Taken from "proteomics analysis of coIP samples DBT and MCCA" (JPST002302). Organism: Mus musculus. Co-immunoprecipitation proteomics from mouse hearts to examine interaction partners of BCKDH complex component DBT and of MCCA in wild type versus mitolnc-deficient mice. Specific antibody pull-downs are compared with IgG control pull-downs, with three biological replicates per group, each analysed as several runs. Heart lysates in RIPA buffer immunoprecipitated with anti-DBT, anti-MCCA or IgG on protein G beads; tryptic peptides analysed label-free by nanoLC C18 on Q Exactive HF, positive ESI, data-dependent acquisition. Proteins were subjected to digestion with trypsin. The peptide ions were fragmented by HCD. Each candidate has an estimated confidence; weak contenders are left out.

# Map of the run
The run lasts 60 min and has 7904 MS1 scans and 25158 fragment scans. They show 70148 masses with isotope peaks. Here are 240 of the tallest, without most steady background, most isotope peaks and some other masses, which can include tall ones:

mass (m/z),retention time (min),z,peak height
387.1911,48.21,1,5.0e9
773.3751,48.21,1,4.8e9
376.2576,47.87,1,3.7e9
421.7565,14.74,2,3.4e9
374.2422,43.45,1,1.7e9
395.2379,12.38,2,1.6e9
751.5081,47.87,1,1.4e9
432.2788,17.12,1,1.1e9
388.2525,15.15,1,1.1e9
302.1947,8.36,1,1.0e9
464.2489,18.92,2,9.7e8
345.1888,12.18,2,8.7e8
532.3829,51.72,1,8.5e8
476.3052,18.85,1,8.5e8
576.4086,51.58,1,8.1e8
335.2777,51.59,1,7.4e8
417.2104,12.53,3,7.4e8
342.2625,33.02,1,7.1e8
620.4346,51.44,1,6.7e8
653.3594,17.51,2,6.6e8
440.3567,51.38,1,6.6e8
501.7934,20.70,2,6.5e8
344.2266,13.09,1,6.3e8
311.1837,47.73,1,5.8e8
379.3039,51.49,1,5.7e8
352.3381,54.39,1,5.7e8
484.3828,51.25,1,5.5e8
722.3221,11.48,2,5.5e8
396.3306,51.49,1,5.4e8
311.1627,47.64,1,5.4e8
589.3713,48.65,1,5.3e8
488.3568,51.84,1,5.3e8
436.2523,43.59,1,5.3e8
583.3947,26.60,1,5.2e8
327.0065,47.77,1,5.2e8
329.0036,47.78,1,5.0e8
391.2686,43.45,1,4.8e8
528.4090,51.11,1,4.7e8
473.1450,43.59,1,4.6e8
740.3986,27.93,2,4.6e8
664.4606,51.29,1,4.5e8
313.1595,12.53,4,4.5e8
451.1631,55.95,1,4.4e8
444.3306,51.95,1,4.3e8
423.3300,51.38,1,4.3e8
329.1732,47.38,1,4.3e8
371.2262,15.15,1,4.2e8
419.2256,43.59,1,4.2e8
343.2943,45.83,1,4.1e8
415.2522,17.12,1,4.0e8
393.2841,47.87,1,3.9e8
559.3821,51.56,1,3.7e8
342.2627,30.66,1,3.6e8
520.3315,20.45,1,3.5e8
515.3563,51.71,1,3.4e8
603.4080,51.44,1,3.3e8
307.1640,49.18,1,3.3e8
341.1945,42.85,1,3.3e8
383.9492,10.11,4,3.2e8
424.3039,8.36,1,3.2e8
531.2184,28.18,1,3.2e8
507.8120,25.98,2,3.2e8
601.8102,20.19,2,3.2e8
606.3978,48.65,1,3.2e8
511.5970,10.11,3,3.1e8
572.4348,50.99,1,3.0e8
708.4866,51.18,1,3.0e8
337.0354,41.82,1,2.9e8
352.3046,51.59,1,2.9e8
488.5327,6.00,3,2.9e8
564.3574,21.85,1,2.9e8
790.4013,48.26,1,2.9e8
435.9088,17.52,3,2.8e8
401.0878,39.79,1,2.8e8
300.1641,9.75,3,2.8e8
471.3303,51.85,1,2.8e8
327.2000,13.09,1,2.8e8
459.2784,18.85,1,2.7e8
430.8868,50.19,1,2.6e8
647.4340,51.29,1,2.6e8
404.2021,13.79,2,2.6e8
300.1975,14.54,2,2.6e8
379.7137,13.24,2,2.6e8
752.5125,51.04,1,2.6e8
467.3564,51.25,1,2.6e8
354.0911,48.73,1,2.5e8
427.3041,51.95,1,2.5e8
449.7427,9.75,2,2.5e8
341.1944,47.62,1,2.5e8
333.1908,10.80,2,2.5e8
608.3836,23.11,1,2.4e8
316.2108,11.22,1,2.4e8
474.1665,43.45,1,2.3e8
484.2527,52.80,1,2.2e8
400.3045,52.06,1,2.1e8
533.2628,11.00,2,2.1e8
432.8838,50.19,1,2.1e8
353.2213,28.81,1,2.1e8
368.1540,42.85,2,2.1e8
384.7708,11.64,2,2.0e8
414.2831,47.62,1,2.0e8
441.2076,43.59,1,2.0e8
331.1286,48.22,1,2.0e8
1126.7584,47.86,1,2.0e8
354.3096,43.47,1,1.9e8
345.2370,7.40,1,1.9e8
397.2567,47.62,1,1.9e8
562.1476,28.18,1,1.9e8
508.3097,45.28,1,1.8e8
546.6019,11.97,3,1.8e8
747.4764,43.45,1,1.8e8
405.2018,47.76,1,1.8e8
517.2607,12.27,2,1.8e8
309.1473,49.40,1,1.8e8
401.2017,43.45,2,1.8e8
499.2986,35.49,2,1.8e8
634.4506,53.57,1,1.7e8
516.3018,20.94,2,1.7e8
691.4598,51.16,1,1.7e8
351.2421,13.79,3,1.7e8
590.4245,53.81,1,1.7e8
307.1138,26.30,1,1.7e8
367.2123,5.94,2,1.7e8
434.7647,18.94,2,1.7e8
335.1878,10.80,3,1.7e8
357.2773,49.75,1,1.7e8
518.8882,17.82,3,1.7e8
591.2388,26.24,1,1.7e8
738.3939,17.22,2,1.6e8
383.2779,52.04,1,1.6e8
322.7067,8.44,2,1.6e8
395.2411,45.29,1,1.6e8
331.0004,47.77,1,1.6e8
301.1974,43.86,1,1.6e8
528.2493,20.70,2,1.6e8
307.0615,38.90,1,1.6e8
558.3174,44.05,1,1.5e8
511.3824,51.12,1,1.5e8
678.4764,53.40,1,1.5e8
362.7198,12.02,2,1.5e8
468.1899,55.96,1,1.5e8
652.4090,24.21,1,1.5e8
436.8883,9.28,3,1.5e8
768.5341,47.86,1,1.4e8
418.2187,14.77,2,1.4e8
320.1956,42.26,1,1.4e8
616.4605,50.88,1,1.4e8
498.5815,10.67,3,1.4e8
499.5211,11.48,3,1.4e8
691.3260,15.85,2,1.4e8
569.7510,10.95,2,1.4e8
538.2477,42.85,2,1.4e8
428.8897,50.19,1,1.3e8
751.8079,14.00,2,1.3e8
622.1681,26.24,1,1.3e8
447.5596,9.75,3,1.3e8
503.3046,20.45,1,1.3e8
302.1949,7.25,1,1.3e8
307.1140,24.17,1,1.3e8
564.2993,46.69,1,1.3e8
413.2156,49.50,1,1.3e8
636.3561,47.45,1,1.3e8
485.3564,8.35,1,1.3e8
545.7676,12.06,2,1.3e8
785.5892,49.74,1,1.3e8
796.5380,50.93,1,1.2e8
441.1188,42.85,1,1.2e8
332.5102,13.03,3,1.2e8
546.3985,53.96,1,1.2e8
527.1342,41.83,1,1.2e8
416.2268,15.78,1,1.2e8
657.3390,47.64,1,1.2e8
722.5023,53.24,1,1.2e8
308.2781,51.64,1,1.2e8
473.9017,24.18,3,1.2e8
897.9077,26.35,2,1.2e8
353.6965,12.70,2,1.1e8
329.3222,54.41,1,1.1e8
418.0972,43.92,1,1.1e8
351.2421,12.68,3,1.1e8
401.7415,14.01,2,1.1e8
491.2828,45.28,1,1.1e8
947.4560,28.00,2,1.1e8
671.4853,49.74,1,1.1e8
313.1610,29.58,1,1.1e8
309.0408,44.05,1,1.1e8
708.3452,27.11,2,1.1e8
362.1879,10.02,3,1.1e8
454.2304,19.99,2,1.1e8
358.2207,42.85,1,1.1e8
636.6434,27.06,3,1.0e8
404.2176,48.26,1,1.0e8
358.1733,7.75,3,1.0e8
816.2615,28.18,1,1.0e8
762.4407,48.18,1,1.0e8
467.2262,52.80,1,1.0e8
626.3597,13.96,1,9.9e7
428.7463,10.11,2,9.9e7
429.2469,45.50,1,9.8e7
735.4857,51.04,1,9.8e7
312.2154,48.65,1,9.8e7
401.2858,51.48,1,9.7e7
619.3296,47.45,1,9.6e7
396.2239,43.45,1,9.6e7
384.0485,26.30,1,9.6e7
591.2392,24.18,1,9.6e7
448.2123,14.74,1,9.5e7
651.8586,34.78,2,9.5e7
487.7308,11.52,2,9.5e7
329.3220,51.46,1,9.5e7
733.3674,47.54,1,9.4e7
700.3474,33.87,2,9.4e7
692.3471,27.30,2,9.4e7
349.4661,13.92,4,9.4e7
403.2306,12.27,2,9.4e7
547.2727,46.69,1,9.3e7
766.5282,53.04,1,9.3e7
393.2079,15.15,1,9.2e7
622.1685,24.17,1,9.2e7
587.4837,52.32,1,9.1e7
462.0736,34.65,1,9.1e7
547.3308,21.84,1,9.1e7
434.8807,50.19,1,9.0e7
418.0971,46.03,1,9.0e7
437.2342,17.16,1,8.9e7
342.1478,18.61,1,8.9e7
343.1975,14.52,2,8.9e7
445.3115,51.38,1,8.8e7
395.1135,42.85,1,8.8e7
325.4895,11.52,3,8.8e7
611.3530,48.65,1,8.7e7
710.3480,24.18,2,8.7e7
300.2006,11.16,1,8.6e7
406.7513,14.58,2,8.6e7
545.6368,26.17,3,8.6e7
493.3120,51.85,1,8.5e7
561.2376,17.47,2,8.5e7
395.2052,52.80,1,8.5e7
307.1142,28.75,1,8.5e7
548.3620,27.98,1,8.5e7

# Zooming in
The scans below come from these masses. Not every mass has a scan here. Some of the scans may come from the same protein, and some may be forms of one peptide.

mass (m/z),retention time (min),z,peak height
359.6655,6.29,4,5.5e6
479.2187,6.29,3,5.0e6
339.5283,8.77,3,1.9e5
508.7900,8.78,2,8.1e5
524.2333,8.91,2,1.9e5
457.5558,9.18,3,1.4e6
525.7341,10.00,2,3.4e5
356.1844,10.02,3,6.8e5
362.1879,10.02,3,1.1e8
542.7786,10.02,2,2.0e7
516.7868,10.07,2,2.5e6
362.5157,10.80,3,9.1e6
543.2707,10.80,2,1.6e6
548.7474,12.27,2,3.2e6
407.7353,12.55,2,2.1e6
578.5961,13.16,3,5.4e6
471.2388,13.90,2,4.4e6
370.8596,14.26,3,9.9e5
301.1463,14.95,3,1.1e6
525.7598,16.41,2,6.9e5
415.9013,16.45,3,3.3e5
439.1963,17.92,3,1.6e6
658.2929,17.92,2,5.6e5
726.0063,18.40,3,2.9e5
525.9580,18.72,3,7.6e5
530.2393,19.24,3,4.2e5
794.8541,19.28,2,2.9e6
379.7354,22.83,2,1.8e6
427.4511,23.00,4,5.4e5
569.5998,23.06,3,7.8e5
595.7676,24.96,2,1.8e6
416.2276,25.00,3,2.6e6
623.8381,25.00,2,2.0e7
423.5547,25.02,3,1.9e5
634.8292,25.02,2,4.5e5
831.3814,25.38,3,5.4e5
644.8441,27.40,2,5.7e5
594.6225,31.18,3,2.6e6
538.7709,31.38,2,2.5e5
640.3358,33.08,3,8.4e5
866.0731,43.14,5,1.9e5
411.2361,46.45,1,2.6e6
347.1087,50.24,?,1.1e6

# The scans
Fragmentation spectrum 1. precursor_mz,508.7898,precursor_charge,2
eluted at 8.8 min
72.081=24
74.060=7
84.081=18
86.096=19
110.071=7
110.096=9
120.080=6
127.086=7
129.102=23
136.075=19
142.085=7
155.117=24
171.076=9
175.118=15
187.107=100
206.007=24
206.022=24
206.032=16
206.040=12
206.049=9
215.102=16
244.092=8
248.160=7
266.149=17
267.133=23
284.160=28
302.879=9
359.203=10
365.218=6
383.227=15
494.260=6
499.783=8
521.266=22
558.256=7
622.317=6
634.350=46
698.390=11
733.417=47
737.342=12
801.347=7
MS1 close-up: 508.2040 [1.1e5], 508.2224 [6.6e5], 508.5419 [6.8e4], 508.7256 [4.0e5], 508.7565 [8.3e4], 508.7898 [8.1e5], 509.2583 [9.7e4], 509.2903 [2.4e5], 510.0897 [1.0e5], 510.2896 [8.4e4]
Possible peptides:
1. [Delta:H(2)C(2)]-KEVLNM[Oxidation]LK [0.85]
Peak labels:
733.417	y6
634.350	y5
284.160	b2
155.117	b1
72.081	immonium V
267.133	b2-NH3
129.102	y1-H2O
521.266	y4
86.096	immonium L/I
84.081	immonium K-NH3
266.149	b2-H2O
383.227	b3
499.783	prec-H2O++
365.218	b3-H2O

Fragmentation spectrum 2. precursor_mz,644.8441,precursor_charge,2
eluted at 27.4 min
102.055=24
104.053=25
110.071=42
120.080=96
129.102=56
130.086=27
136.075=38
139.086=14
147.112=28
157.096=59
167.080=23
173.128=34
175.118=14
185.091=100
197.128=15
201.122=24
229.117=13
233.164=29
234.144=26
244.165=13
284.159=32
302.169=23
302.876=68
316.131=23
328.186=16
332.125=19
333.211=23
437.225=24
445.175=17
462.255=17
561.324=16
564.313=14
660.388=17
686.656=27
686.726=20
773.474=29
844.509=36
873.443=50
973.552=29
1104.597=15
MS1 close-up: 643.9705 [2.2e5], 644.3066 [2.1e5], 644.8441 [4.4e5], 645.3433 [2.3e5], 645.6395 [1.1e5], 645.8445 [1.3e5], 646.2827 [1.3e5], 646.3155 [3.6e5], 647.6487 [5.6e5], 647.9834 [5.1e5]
Possible peptides:
1. [Acetyl]-AAMEALVVEVSK [0.80]
Peak labels:
185.091	b2
157.096	a2
129.102	y1-H2O
844.509	y8
973.552	y9
773.474	y7
147.112	y1
130.086	y1-NH3
234.144	y2
104.053	immonium M
201.122	internal VE-CO
102.055	immonium E
167.080	b2-H2O
333.211	y3
316.131	b3
332.125	internal AME
660.388	y6
462.255	y4
445.175	b4
561.324	y5
328.186	internal VVE
1104.597	y10
229.117	internal VE

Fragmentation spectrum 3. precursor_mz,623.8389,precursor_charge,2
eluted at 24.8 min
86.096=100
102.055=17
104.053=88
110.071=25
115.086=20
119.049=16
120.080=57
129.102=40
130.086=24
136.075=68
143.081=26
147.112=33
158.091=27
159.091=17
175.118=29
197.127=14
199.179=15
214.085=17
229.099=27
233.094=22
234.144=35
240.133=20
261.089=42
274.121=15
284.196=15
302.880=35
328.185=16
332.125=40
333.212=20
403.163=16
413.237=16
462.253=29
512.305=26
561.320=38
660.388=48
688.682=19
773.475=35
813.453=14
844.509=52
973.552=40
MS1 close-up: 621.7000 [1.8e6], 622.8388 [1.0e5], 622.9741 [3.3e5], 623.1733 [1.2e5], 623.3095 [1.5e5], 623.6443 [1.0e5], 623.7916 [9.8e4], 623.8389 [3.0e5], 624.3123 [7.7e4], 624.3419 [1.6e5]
Possible peptides:
1. AAMEALVVEVSK [0.99]
Peak labels:
86.096	immonium L/I
104.053	immonium M
844.509	y8
660.388	y6
261.089	internal ME
332.125	internal AME
973.552	y9
129.102	y1-H2O
561.320	y5
234.144	y2
773.475	y7
147.112	y1
462.253	y4
143.081	b2
130.086	y1-NH3
233.094	internal ME-CO
115.086	a2
333.212	y3
102.055	immonium E
413.237	internal EALV
403.163	b4
328.185	internal VVE
274.121	b3
284.196	internal ALV

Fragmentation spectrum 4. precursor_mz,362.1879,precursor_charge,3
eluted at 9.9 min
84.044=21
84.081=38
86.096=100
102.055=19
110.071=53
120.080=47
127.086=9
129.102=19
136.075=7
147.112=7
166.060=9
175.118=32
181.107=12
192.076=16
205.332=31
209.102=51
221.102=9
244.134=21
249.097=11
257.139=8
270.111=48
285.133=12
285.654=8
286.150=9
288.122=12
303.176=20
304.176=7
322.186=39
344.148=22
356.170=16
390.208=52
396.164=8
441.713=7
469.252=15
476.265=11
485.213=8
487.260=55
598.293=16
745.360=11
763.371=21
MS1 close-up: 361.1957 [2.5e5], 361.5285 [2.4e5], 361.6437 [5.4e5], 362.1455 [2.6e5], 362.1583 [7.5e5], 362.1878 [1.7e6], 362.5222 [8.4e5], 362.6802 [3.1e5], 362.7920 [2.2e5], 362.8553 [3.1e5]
Possible peptides:
1. LAHFEPSQR [0.99]
Peak labels:
86.096	immonium L/I
487.260	y4
110.071	immonium H
390.208	y3
209.102	internal AH
120.080	immonium F
322.186	b3
175.118	y1
763.371	y6
244.134	y4++
84.044	immonium E-H2O
303.176	y2
102.055	immonium E
356.170	internal AHF
598.293	b5
469.252	b4
285.133	internal HF
181.107	internal AH-CO
745.360	y6-H2O
286.150	y2-NH3
485.213	internal AHFE
257.139	internal HF-CO
304.176	b3-H2O
441.713	y7-H2O++

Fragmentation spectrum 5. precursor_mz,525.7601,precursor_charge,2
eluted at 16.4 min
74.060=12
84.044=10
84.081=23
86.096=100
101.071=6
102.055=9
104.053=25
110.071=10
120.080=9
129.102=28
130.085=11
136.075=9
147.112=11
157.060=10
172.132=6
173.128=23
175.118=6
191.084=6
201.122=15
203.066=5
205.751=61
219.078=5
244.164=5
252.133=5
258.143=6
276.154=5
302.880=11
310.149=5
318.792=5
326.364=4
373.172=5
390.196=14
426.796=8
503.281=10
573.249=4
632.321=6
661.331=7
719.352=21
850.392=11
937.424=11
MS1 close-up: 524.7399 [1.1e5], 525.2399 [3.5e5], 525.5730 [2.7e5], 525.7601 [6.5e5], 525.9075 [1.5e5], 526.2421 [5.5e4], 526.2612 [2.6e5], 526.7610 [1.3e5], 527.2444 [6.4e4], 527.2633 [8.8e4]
Possible peptides:
1. LSMSQ[Deamidated]LNEK [0.99]
Peak labels:
86.096	immonium L/I
129.102	y1-H2O
104.053	immonium M
173.128	a2
84.081	immonium K-NH3
719.352	y6
201.122	b2
390.196	y3
147.112	y1
850.392	y7
130.085	y1-NH3
937.424	y8
503.281	y4
84.044	immonium E-H2O
102.055	immonium E
632.321	y5
191.084	internal SM-CO
258.143	y2-H2O
276.154	y2
373.172	y3-NH3
219.078	internal SM

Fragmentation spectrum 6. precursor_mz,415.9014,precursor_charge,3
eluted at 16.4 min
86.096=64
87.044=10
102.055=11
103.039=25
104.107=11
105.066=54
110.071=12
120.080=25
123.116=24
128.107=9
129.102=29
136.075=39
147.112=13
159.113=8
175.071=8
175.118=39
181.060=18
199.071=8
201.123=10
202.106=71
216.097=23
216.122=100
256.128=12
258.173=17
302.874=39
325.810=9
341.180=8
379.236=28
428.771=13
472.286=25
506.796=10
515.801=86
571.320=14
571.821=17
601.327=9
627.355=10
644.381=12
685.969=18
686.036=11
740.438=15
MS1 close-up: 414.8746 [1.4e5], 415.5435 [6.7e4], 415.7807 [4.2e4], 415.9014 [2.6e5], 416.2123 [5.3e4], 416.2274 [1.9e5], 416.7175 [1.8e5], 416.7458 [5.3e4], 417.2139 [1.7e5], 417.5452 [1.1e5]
Possible peptides:
1. SQSSVLEAIRR [0.99]
Peak labels:
515.801	y9++
86.096	immonium L/I
175.118	y1
379.236	y6++
472.286	y8++
216.097	b2
571.821	y10-NH3++ iso1
258.173	y4++
740.438	y6-NH3
571.320	y10-NH3++
428.771	y7++
644.381	y5
102.055	immonium E
627.355	y5-NH3
506.796	y9-H2O++
199.071	b2-NH3

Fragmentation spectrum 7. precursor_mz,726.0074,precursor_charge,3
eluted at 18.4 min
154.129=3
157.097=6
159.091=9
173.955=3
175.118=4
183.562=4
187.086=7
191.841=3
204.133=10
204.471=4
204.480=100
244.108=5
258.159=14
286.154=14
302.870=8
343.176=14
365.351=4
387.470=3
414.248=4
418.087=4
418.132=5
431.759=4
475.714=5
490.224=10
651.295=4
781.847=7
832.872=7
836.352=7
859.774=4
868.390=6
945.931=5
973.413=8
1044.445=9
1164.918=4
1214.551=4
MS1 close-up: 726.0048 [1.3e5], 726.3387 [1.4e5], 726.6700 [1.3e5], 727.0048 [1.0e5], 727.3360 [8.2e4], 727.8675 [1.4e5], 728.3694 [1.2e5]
Possible peptides:
1. VWGVATSSSSGLAHC[Carbamidomethyl]SVGGGDGK [0.90]
Peak labels:
343.176	b3
258.159	a2
286.154	b2
204.133	y2
490.224	y6
1044.445	y11
159.091	immonium W
973.413	y10
781.847	y17++
836.352	y9
945.931	y21++
651.295	y14++
1214.551	y13

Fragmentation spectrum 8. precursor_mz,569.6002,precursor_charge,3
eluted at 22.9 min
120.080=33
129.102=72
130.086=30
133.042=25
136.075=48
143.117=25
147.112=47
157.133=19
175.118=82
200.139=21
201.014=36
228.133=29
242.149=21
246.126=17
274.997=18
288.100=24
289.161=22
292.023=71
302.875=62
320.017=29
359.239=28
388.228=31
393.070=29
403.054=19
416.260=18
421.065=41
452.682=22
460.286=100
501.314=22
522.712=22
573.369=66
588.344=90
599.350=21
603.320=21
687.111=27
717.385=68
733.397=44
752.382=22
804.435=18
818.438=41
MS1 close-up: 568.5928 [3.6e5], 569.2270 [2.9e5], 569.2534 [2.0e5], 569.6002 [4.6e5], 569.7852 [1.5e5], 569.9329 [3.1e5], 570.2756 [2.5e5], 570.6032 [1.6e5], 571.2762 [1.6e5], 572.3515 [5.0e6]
Possible peptides:
1. LQISHEAAAC[Carbamidomethyl]ITALR and an iron(III) ion in place of three protons (+52.911 Da), position not fixed by the fragments [0.90]
Peak labels:
460.286	y4
175.118	y1
573.369	y5
733.397	y6
359.239	y3
133.042	immonium C(cam)
242.149	b2
804.435	y7

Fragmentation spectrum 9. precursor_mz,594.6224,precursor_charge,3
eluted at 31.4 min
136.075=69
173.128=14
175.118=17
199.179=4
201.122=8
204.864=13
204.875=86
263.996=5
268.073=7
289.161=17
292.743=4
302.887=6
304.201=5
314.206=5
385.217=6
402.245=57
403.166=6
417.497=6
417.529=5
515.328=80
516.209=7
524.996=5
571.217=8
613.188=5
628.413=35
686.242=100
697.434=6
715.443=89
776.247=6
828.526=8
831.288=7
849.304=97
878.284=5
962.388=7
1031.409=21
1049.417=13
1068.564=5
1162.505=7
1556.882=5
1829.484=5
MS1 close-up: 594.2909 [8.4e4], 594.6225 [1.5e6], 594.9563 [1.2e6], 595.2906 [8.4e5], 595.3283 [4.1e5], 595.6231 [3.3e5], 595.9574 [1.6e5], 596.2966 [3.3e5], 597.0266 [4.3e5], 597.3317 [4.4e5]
Possible peptides: unknown

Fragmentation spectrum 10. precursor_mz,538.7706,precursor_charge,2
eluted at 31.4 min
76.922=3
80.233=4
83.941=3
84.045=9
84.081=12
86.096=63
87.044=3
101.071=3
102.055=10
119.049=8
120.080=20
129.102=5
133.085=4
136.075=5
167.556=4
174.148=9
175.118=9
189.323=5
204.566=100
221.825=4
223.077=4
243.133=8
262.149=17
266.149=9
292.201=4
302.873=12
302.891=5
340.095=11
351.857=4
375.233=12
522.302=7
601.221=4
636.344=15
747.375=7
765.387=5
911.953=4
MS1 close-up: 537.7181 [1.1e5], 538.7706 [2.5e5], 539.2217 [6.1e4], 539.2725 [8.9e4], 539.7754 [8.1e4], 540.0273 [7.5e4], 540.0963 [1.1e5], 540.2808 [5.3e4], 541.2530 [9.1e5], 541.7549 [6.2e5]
Possible peptides:
1. [Gln->pyro-Glu]-QSLENFLSR [0.99]
Peak labels:
86.096	immonium L/I
120.080	immonium F
262.149	y2
636.344	y5
375.233	y3
102.055	immonium E
84.045	a1
175.118	y1
747.375	y6-H2O
522.302	y4
765.387	y6
101.071	immonium Q

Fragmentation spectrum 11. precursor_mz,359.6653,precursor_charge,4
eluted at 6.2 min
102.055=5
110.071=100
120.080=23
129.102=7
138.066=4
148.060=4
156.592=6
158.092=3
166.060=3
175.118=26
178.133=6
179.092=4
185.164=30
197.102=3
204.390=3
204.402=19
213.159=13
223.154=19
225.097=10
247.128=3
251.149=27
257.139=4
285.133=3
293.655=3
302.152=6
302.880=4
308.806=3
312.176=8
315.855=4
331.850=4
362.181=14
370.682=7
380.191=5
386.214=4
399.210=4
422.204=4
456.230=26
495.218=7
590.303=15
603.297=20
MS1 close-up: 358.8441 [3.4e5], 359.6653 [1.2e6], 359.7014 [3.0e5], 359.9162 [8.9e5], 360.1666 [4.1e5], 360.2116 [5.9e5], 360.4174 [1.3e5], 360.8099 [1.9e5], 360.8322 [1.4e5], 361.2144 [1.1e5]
Possible peptides:
1. HLEN[Deamidated]NSHFGSHR [0.90]
2. HLENN[Deamidated]SHFGSHR [0.10]
Peak labels under the best match:
110.071	immonium H
251.149	b2
456.230	y4
175.118	y1
120.080	immonium F
603.297	y5
223.154	a2
362.181	b3-H2O
225.097	internal SH
312.176	y2
495.218	b4
370.682	y6++
156.592	y2++
302.152	y5++
102.055	immonium E
380.191	b3
399.210	y3
257.139	internal HF-CO
158.092	y1-NH3
285.133	internal HF
197.102	internal SH-CO

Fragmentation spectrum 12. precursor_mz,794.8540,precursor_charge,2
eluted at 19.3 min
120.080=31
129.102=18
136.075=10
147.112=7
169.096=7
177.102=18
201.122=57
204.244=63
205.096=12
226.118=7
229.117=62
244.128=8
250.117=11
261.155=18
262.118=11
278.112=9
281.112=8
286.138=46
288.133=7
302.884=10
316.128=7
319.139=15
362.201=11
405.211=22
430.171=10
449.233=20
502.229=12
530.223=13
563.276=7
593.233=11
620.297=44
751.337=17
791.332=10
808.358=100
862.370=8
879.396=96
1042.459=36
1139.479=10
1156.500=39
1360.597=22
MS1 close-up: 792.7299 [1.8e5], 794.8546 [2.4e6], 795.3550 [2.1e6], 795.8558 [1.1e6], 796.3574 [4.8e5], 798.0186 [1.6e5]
Possible peptides:
1. VEGFNYAGMGNSTNK [0.99]
Peak labels:
808.358	y8
879.396	y9
229.117	b2
201.122	a2
286.138	b3
620.297	y6
1156.500	y11
1042.459	y10
120.080	immonium F
1360.597	y13
449.233	y4
177.102	internal GF-CO
261.155	y2
129.102	y1-H2O
751.337	y7
319.139	internal GFN
530.223	b5-NH3
205.096	internal GF
262.118	internal FN
362.201	y3
250.117	internal NY-CO
136.075	immonium Y
1139.479	y11-NH3
791.332	y8-NH3
278.112	internal NY
862.370	y9-NH3
244.128	y2-NH3
563.276	y5
147.112	y1

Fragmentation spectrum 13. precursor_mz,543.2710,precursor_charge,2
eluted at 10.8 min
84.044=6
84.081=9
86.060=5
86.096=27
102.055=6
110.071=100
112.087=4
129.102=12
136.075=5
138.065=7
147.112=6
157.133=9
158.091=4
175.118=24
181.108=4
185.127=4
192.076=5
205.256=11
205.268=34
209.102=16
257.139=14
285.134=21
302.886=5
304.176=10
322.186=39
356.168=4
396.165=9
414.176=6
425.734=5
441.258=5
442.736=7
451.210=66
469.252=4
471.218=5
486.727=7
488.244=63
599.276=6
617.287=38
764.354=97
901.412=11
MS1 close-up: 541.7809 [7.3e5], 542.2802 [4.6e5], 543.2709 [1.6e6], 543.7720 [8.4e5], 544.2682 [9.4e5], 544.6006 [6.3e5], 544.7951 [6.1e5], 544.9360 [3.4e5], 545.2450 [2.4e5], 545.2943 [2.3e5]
Relative to scan 4, the neutral mass is about 0.99 Da heavier. Shared peaks include that scan's b3, b4 and y1. Moved by the same mass: that scan's y4 to 488.244, y6 to 764.354.
Possible peptides:
1. LAHFEPSQ[Deamidated]R [0.95]
Peak labels:
110.071	immonium H
764.354	y6
451.210	y7++
488.244	y4
322.186	b3
617.287	y5
86.096	immonium L/I
175.118	y1
285.134	internal HF
209.102	internal AH
257.139	internal HF-CO
901.412	y7
304.176	b3-H2O
396.165	internal HFE-H2O
157.133	a2
486.727	y8++
599.276	y5-H2O
102.055	immonium E
84.044	immonium E-H2O
414.176	internal HFE
471.218	y4-NH3
441.258	a4
158.091	y1-NH3
469.252	b4
112.087	immonium R-NH3
181.108	internal AH-CO
185.127	b2
356.168	internal AHF

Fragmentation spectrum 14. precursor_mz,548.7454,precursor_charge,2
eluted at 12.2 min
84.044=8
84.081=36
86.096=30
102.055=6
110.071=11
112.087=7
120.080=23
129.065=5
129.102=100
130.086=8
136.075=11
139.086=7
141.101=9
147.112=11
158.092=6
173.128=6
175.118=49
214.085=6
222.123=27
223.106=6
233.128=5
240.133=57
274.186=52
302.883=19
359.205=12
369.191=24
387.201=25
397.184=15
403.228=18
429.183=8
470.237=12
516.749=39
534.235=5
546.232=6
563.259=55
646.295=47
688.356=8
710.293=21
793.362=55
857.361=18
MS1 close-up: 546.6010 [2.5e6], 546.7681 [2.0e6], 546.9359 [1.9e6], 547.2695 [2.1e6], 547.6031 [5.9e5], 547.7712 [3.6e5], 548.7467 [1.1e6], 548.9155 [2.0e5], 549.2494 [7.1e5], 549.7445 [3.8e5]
Possible peptides:
1. [Gln->pyro-Glu]-QKFM[Oxidation]C[Carbamidomethyl]EVR [0.99]
Peak labels:
240.133	b2
563.259	y4
793.362	y6-CH4SO
274.186	y2
175.118	y1
646.295	y5-CH4SO
516.749	prec-CH4SO++
84.081	immonium K-NH3
222.123	b2-H2O
387.201	b3
369.191	b3-H2O
120.080	immonium F
710.293	y5
403.228	y3
857.361	y6
397.184	y6-CH4SO++
359.205	a3
470.237	b4-CH4SO
429.183	y6++
84.044	a1
112.087	immonium R-NH3
102.055	immonium E
223.106	b2-NH3
158.092	y1-NH3
546.232	y4-NH3
534.235	b4

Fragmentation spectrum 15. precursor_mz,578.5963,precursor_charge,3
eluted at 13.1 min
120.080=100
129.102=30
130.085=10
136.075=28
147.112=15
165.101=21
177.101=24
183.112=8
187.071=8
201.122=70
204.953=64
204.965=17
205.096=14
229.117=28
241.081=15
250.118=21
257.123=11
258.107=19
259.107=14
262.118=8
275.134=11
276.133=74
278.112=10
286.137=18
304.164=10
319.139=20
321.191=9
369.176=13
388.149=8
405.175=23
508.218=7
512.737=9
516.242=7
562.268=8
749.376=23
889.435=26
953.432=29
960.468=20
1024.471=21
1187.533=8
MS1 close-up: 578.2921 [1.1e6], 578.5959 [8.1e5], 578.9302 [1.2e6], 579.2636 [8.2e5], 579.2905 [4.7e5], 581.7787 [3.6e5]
Possible peptides:
1. VEGFNYAGM[Oxidation]GN[Deamidated]STNKK [0.45]
2. VEGFNYAGM[Oxidation]GNSTN[Deamidated]KK [0.40]
Peak labels under the best match:
120.080	immonium F
201.122	a2
129.102	y1-H2O
953.432	y9
229.117	b2
136.075	immonium Y
889.435	y9-CH4SO
177.101	internal GF-CO
749.376	y7
1024.471	y10
250.118	internal NY-CO
319.139	internal GFN
960.468	y10-CH4SO
286.137	b3
147.112	y1
205.096	internal GF
278.112	internal NY
130.085	y1-NH3
512.737	y10++
187.071	internal EG
1187.533	y11
262.118	internal FN

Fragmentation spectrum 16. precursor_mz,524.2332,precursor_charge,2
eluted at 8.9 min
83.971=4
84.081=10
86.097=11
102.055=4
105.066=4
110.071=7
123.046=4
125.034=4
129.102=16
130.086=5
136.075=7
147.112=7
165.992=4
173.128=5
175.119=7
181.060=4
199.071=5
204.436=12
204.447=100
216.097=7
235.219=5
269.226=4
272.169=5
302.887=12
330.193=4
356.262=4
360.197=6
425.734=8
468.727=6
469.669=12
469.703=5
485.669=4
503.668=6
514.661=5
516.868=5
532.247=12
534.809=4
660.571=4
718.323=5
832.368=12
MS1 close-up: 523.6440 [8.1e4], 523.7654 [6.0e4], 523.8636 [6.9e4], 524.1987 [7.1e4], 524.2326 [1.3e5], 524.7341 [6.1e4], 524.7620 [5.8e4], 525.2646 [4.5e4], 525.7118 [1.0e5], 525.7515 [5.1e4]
Possible peptides:
1. SQNWGDGQR [0.99]
Peak labels:
832.368	y7
532.247	y5
216.097	b2
175.119	y1
360.197	y3
718.323	y6
199.071	b2-NH3

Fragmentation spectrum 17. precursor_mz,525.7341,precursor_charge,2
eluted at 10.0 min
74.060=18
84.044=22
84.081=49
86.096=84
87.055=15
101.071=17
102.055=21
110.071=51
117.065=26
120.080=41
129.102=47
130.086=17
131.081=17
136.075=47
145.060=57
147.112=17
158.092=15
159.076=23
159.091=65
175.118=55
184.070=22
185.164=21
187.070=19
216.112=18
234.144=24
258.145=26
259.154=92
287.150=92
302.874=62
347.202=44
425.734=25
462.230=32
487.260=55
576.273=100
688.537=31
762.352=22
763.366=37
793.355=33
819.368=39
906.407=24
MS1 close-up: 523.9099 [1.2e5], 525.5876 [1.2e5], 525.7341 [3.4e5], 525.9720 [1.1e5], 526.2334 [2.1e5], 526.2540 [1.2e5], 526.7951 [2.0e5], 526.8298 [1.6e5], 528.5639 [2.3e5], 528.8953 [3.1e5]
Possible peptides:
1. SGSGWNDATR [0.99]
Peak labels:
576.273	y5
159.091	immonium W
145.060	b2
175.118	y1
347.202	y3
819.368	y7
462.230	y4
117.065	a2
906.407	y8
762.352	y6
74.060	immonium T
87.055	immonium N
158.092	y1-NH3

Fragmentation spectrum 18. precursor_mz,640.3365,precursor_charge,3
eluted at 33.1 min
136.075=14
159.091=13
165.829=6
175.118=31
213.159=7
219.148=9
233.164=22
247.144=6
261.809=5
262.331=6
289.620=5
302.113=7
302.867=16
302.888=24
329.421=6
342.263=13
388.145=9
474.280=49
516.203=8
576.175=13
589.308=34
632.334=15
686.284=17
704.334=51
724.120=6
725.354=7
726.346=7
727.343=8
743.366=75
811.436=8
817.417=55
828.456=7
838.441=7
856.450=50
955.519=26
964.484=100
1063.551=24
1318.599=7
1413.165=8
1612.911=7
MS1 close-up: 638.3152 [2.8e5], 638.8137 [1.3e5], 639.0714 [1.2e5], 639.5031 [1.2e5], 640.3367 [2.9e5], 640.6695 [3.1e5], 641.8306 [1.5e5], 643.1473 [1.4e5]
Possible peptides:
1. KVQSDGQIVFIDDWIR [0.99]
Peak labels:
964.484	y7
743.366	b7
817.417	y6
704.334	y5
856.450	b8
474.280	y3
589.308	y4
175.118	y1
955.519	b9
1063.551	y8
159.091	immonium W
219.148	internal VF-CO
388.145	internal QSDG
838.441	b8-H2O
302.113	internal DW
725.354	b7-H2O
828.456	a8
213.159	internal IV
247.144	internal VF

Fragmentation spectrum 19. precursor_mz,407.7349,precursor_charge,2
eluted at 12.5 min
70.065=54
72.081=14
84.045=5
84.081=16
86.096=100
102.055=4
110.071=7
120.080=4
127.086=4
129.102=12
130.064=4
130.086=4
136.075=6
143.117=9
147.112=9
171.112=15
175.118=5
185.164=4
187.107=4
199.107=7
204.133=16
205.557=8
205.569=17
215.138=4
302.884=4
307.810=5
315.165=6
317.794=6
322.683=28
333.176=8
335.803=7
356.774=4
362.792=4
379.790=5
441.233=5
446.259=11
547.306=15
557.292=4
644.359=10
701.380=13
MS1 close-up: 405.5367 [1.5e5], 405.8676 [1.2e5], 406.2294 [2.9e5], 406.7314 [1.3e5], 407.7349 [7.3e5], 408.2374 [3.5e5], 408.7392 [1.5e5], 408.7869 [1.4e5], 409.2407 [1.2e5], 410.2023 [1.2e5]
Possible peptides:
1. LGPLTEGK [0.98]
Peak labels:
86.096	immonium L/I
70.065	immonium P
322.683	y6++
84.081	immonium K-NH3
204.133	y2
171.112	b2
547.306	y5
701.380	y7
129.102	y1-H2O
644.359	y6
143.117	a2
147.112	y1
333.176	y3
315.165	y3-H2O
441.233	internal PLTE
84.045	immonium E-H2O
187.107	y2-NH3
102.055	immonium E
130.086	y1-NH3
215.138	internal LT

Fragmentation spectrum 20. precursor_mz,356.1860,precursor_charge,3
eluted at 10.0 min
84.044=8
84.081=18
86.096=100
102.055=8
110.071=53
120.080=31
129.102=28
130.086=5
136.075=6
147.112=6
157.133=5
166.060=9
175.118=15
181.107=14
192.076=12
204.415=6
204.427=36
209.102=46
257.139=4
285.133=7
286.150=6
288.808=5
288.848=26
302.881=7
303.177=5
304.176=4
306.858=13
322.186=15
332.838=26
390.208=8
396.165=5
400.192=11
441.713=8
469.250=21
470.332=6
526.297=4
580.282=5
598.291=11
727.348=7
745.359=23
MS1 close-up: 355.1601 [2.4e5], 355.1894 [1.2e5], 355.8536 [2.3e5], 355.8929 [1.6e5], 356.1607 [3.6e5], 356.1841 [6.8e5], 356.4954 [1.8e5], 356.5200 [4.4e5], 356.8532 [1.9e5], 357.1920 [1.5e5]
Against scan 4, this peptide measures about 18.01 Da lighter. Recurring here: scan 4's b3, b4, b5, y1 and y2. Moved by the same mass: scan 4's y6 to 745.359.
Possible peptides:
1. LAHFEPS[Dehydrated]QR [0.60]
2. LAHFE[Dehydrated]PSQR [0.15]
Peak labels under the best match:
86.096	immonium L/I
110.071	immonium H
209.102	internal AH
120.080	immonium F
745.359	y6
469.250	b4
175.118	y1
322.186	b3
181.107	internal AH-CO
598.291	b5
441.713	y7++
84.044	immonium E-H2O
102.055	immonium E
285.133	internal HF
727.348	y6-H2O
286.150	y2-NH3
303.177	y2
580.282	b5-H2O
157.133	a2
304.176	b3-H2O
257.139	internal HF-CO

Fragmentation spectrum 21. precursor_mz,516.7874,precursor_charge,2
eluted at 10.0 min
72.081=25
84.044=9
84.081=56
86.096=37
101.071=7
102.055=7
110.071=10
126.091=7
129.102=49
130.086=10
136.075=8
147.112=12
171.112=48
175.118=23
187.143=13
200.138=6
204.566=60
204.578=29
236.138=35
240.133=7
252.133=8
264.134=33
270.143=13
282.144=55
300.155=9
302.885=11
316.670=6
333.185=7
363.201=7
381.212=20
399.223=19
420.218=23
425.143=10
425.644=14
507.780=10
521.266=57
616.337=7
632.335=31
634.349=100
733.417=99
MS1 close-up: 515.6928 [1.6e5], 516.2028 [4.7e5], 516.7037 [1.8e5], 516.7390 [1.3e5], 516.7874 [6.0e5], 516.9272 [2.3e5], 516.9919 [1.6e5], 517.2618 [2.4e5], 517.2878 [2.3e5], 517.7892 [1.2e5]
Relative to scan 1, the neutral mass is about 16.00 Da heavier. The peaks in common include that scan's y4, y5 and y6. Shifted by that mass: scan 1's b1 to 171.112, b2 to 300.155, b3 to 399.223.
Possible peptides:
1. [Acetyl]-KEVLNM[Oxidation]LK [0.90]
Peak labels:
634.349	y5
733.417	y6
521.266	y4
84.081	immonium K-NH3
282.144	b2-H2O
129.102	y1-H2O
171.112	b1
86.096	immonium L/I
72.081	immonium V
381.212	b3-H2O
399.223	b3
147.112	y1
130.086	y1-NH3
507.780	prec-H2O++
300.155	b2
84.044	immonium E-H2O
102.055	immonium E

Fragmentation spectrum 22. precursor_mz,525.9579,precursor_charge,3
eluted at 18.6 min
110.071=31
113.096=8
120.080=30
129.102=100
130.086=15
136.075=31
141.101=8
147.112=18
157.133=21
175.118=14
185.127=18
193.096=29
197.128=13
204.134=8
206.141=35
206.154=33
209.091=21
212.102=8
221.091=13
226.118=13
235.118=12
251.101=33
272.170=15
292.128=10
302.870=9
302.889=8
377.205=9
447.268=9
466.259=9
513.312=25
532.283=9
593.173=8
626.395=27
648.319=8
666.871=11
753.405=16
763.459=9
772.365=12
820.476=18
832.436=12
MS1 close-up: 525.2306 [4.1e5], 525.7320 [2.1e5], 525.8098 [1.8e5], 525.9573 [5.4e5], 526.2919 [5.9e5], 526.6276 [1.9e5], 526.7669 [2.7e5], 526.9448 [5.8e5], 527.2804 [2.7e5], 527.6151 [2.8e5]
Possible peptides:
1. DKGVLDQGHIQLPR [0.98]
Peak labels:
110.071	immonium H
626.395	y5
820.476	y7
272.170	y2
175.118	y1
226.118	b2-H2O
666.871	y12++
763.459	y6
466.259	y8-NH3++
532.283	b10++

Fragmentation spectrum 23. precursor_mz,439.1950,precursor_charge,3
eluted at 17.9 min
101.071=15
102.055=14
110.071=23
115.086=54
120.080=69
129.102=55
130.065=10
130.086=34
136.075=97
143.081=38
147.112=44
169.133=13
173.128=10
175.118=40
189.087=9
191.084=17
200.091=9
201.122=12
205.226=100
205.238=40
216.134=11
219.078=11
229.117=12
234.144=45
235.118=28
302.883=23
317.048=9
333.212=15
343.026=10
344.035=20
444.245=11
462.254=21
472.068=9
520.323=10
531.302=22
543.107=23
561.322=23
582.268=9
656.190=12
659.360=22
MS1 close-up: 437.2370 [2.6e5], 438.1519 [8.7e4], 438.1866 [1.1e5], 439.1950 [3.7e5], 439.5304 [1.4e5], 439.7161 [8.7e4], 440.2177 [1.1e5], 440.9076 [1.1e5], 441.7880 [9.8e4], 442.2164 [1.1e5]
Compared with scan 3, the neutral mass is about 68.90 Da heavier. Shared peaks include that scan's b2, y1, y2, y3, y4 and y5. Moved by the same mass: scan 3's b4 to 472.068.
Possible peptides:
1. AAM[Oxidation]EALVVEVSK, carrying an iron(III) ion in place of three protons (+52.911 Da) at an undetermined site [0.90]
Peak labels:
129.102	y1-H2O
115.086	a2
234.144	y2
147.112	y1
143.081	b2
130.086	y1-NH3
543.107	b5
561.322	y5
462.254	y4
333.212	y3
102.055	immonium E
656.190	b6
216.134	y2-H2O
444.245	y4-H2O
472.068	b4

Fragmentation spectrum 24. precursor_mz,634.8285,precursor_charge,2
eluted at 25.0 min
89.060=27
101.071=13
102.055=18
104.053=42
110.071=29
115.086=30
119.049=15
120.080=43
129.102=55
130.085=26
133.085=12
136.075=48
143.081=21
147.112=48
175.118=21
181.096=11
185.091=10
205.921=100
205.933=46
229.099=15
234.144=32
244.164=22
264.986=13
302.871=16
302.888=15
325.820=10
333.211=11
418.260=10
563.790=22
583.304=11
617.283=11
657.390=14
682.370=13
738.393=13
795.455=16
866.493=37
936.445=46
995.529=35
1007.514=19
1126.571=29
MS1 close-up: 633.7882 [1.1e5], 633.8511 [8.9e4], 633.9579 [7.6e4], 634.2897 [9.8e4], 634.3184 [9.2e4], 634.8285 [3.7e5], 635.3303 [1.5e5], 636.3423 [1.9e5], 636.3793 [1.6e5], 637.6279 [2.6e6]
Against scan 3, this peptide measures about 21.98 Da heavier. Shared peaks include that scan's b2, y1, y2 and y3. Moved by the same mass: that scan's y5 to 583.304, y6 to 682.370, y7 to 795.455, y8 to 866.493, y9 to 995.529.
Possible peptides:
1. AAMEALVVEVSK, carrying a sodium ion in place of a proton (+21.982 Da) at an undetermined site [0.90]
Peak labels:
129.102	y1-H2O
147.112	y1
936.445	b9
104.053	immonium M
866.493	y8
995.529	y9
234.144	y2
115.086	a2
1126.571	y10
130.085	y1-NH3
563.790	y10++
143.081	b2
102.055	immonium E
795.455	y7
682.370	y6
583.304	y5
333.211	y3

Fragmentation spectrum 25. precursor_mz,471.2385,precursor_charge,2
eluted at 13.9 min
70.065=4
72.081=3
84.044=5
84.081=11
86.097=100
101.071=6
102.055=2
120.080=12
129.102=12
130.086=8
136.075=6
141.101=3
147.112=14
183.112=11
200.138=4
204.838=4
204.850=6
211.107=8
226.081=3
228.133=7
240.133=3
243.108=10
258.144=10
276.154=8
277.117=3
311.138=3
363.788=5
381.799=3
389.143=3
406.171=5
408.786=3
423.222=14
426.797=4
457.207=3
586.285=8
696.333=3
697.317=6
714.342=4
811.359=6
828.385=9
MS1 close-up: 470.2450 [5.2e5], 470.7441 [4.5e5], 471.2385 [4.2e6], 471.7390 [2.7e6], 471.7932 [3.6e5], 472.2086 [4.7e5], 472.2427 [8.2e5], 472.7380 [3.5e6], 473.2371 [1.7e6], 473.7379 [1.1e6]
Possible peptides:
1. LNQYFQ[Deamidated]K [0.99]
Peak labels:
86.097	immonium L/I
423.222	y3
147.112	y1
129.102	y1-H2O
120.080	immonium F
84.081	immonium K-NH3
243.108	internal NQ
258.144	y2-H2O
828.385	y6
130.086	y1-NH3
586.285	y4
276.154	y2
211.107	b2-NH3
228.133	b2
136.075	immonium Y
697.317	y5-NH3
101.071	immonium Q
811.359	y6-NH3
406.171	internal NQY
84.044	immonium Q-NH3
714.342	y5
200.138	a2
311.138	internal YF
277.117	internal FQ[Deamidated]

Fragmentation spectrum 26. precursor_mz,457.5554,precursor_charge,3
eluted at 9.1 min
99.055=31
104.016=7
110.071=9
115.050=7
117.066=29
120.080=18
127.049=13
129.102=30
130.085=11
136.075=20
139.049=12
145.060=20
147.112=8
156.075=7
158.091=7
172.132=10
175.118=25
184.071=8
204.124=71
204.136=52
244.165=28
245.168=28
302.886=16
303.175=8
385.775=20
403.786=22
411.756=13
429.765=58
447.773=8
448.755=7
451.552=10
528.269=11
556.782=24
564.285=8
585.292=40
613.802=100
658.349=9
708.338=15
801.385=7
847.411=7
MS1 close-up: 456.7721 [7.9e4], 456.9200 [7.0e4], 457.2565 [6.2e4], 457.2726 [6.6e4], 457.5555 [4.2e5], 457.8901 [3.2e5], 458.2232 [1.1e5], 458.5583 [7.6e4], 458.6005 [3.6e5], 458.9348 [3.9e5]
Possible peptides:
1. GSGGGYR[Dimethyl]GSGGFQR [0.85]
Peak labels:
613.802	y12++
585.292	y11++
117.066	a2
175.118	y1
556.782	y10++
136.075	immonium Y
145.060	b2
120.080	immonium F
708.338	y7
127.049	b2-H2O
528.269	y9++
451.552	prec-H2O+++
564.285	y5
184.071	b3-H2O
303.175	y2
158.091	y1-NH3
115.050	internal GG

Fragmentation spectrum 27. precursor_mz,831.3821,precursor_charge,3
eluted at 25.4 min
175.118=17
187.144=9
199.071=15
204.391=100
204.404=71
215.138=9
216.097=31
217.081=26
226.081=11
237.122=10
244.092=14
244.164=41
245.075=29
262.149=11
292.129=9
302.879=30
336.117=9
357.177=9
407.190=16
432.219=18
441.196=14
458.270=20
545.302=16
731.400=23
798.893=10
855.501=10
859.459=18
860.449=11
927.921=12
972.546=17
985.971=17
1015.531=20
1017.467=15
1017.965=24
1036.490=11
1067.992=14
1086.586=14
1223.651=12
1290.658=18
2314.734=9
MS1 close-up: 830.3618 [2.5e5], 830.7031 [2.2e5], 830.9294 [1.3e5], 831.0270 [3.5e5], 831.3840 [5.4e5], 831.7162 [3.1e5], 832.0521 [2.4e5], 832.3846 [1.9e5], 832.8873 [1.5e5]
Possible peptides:
1. NELTYQM[Oxidation]EQDHNLQSVLQER picked at isotope +1 [0.75]
2. NELTYQM[Oxidation]EQ[Deamidated]DHNLQSVLQER [0.10]
Peak labels under the best match:
216.097	a2
1017.965	y16++ iso1
731.400	y6
432.219	y3
859.459	y7
972.546	y8
175.118	y1
545.302	y4
1017.467	y16++
244.092	b2
1086.586	y9
1067.992	y17++
441.196	b4-NH3
1223.651	y10
226.081	b2-H2O
357.177	b3

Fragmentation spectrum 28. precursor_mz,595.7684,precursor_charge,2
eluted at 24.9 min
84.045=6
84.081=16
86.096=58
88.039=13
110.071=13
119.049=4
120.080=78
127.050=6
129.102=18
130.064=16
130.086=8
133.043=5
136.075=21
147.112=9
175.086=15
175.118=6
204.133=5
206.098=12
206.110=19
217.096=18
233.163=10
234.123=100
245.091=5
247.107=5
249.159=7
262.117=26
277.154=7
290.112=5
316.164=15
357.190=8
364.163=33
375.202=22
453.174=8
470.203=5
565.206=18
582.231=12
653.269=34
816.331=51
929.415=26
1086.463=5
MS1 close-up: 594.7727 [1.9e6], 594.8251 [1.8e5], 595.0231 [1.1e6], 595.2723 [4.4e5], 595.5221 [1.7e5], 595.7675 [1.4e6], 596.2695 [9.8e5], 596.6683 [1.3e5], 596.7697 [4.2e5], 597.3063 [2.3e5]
Possible peptides:
1. NFLYAW[Dioxidation]C[Carbamidomethyl]GK [0.90]
Peak labels:
234.123	a2
120.080	immonium F
86.096	immonium L/I
816.331	y6
653.269	y5
364.163	y3
929.415	y7
262.117	b2
375.202	b3
136.075	immonium Y
565.206	y4-NH3
129.102	y1-H2O
84.081	immonium K-NH3
582.231	y4
147.112	y1
130.086	y1-NH3
453.174	internal YAW[Dioxidation]
357.190	b3-H2O
249.159	internal LY-CO
277.154	internal LY
245.091	b2-NH3
290.112	internal AW[Dioxidation]
133.043	immonium C(cam)
204.133	y2

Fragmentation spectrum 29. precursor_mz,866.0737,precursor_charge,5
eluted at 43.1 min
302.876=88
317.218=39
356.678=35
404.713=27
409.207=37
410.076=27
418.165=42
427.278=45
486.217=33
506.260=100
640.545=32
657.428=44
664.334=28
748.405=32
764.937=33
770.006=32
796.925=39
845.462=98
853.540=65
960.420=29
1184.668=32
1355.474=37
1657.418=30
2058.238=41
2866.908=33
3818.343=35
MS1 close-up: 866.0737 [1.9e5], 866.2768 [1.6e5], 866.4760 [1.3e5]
Possible peptides:
1. VFLSPDLELQLQNVVQELDLEIVPPPVDPSM[Oxidation]PVILNIGK picked at isotope +2 [0.50]
Peak labels:
506.260	internal PPPVD
845.462	y16++
853.540	y8
427.278	y8++
657.428	y6
317.218	y3
409.207	internal PPVD
486.217	internal QELD
1184.668	y11
748.405	y14++

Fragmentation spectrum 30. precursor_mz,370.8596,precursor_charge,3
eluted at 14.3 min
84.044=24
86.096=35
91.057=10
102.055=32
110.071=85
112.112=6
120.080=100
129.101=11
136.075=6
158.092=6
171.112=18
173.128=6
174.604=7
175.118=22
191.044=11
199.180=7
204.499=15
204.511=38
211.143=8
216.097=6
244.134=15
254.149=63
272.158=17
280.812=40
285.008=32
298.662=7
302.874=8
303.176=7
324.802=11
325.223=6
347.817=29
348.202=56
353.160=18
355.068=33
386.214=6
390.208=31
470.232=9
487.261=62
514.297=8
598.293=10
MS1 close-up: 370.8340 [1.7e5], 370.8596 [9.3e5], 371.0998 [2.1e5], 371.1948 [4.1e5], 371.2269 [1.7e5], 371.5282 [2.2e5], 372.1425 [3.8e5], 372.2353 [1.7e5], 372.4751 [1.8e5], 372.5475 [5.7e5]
Possible peptides:
1. DSVGKHSGAPR [0.60]
Peak labels:
110.071	immonium H
487.261	b5
175.118	y1
244.134	y5++
470.232	b5-NH3
216.097	internal SGA
158.092	y1-NH3

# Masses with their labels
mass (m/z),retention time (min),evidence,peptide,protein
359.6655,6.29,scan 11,HLEN[Deamidated]NSHFGSHR (site uncertain),Dhx9
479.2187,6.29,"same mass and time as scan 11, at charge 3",HLEN[Deamidated]NSHFGSHR (site uncertain),Dhx9
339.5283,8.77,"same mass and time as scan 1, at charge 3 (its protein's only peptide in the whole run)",[Delta:H(2)C(2)]-KEVLNM[Oxidation]LK,Glg1 (rests on one peptide)
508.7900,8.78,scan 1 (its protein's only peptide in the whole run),[Delta:H(2)C(2)]-KEVLNM[Oxidation]LK,Glg1 (rests on one peptide)
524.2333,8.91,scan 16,SQNWGDGQR,Tnrc6c
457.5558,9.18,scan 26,GSGGGYR[Dimethyl]GSGGFQR,Dhx9
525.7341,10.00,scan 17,SGSGWNDATR,Tnrc6c
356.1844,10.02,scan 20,LAHFEPS[Dehydrated]QR (uncertain),"Dhx9, if the peptide is right"
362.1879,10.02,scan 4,LAHFEPSQR,Dhx9
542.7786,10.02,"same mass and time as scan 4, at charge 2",LAHFEPSQR,Dhx9
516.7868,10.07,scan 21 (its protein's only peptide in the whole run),[Acetyl]-KEVLNM[Oxidation]LK,Glg1 (rests on one peptide)
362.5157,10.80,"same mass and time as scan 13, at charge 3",LAHFEPSQ[Deamidated]R,Dhx9
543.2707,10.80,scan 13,LAHFEPSQ[Deamidated]R,Dhx9
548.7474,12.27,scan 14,[Gln->pyro-Glu]-QKFM[Oxidation]C[Carbamidomethyl]EVR,Dhx9
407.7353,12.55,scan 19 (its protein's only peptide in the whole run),LGPLTEGK,Lama1 (rests on one peptide)
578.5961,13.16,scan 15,VEGFNYAGM[Oxidation]GN[Deamidated]STNKK (site uncertain),Dhx9
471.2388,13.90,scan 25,LNQYFQ[Deamidated]K,Dhx9
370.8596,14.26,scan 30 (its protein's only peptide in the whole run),DSVGKHSGAPR (uncertain),"Nhsl3, if the peptide is right (rests on one peptide)"
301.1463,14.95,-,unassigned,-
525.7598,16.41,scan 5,LSMSQ[Deamidated]LNEK,Dhx9
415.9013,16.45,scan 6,SQSSVLEAIRR,Col6a3
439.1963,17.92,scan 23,"AAM[Oxidation]EALVVEVSK plus an iron(III) ion in place of three protons (+52.911 Da), site not determined",Dhx9
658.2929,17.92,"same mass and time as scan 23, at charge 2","AAM[Oxidation]EALVVEVSK plus an iron(III) ion in place of three protons (+52.911 Da), site not determined",Dhx9
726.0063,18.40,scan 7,VWGVATSSSSGLAHC[Carbamidomethyl]SVGGGDGK,Tnrc6c
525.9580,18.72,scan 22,DKGVLDQGHIQLPR,Tnrc6c
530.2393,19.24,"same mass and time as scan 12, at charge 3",VEGFNYAGMGNSTNK,Dhx9
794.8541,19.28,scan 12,VEGFNYAGMGNSTNK,Dhx9
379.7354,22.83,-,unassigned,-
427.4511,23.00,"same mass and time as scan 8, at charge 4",LQISHEAAAC[Carbamidomethyl]ITALR with an iron(III) ion in place of three protons (+52.911 Da) (unlocalised),a variant or close relative of Dhx9
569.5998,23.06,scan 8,"LQISHEAAAC[Carbamidomethyl]ITALR, carrying an iron(III) ion in place of three protons (+52.911 Da) at an undetermined site",a variant or close relative of Dhx9
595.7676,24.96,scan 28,NFLYAW[Dioxidation]C[Carbamidomethyl]GK,Dhx9
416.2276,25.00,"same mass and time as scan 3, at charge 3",AAMEALVVEVSK,Dhx9
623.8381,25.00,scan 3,AAMEALVVEVSK,Dhx9
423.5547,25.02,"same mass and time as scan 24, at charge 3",AAMEALVVEVSK + a sodium ion in place of a proton (+21.982 Da) (site open),Dhx9
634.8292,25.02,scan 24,AAMEALVVEVSK + a sodium ion in place of a proton (+21.982 Da) (site open),Dhx9
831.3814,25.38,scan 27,NELTYQM[Oxidation]EQDHNLQSVLQER picked at isotope +1 (uncertain),Dhx9
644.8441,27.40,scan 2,[Acetyl]-AAMEALVVEVSK (uncertain),"Dhx9, if the peptide is right"
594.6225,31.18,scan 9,unassigned,-
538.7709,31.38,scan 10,[Gln->pyro-Glu]-QSLENFLSR,Ccdc80
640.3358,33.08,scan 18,KVQSDGQIVFIDDWIR,Dhx9
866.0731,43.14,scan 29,VFLSPDLELQLQNVVQELDLEIVPPPVDPSM[Oxidation]PVILNIGK picked at isotope +2 (uncertain),"Dhx9, if the peptide is right"
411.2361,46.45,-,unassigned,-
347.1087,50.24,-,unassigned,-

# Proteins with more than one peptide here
- Scans 3, 4, 5, 8, 11, 12, 13, 14, 15, 18, 23, 24, 25, 26, 27 and 28: 13 peptides of ATP-dependent RNA helicase A (Dhx9, O70133) or of its close relatives. Scans 2, 20 and 29 may belong here too.
- Scans 7, 16, 17 and 22: 4 peptides of Trinucleotide repeat-containing gene 6C protein (Tnrc6c, Q3UHC0). These scans cover residues 51-73, 423-436, 579-587 and 626-635 of its 1690 residues.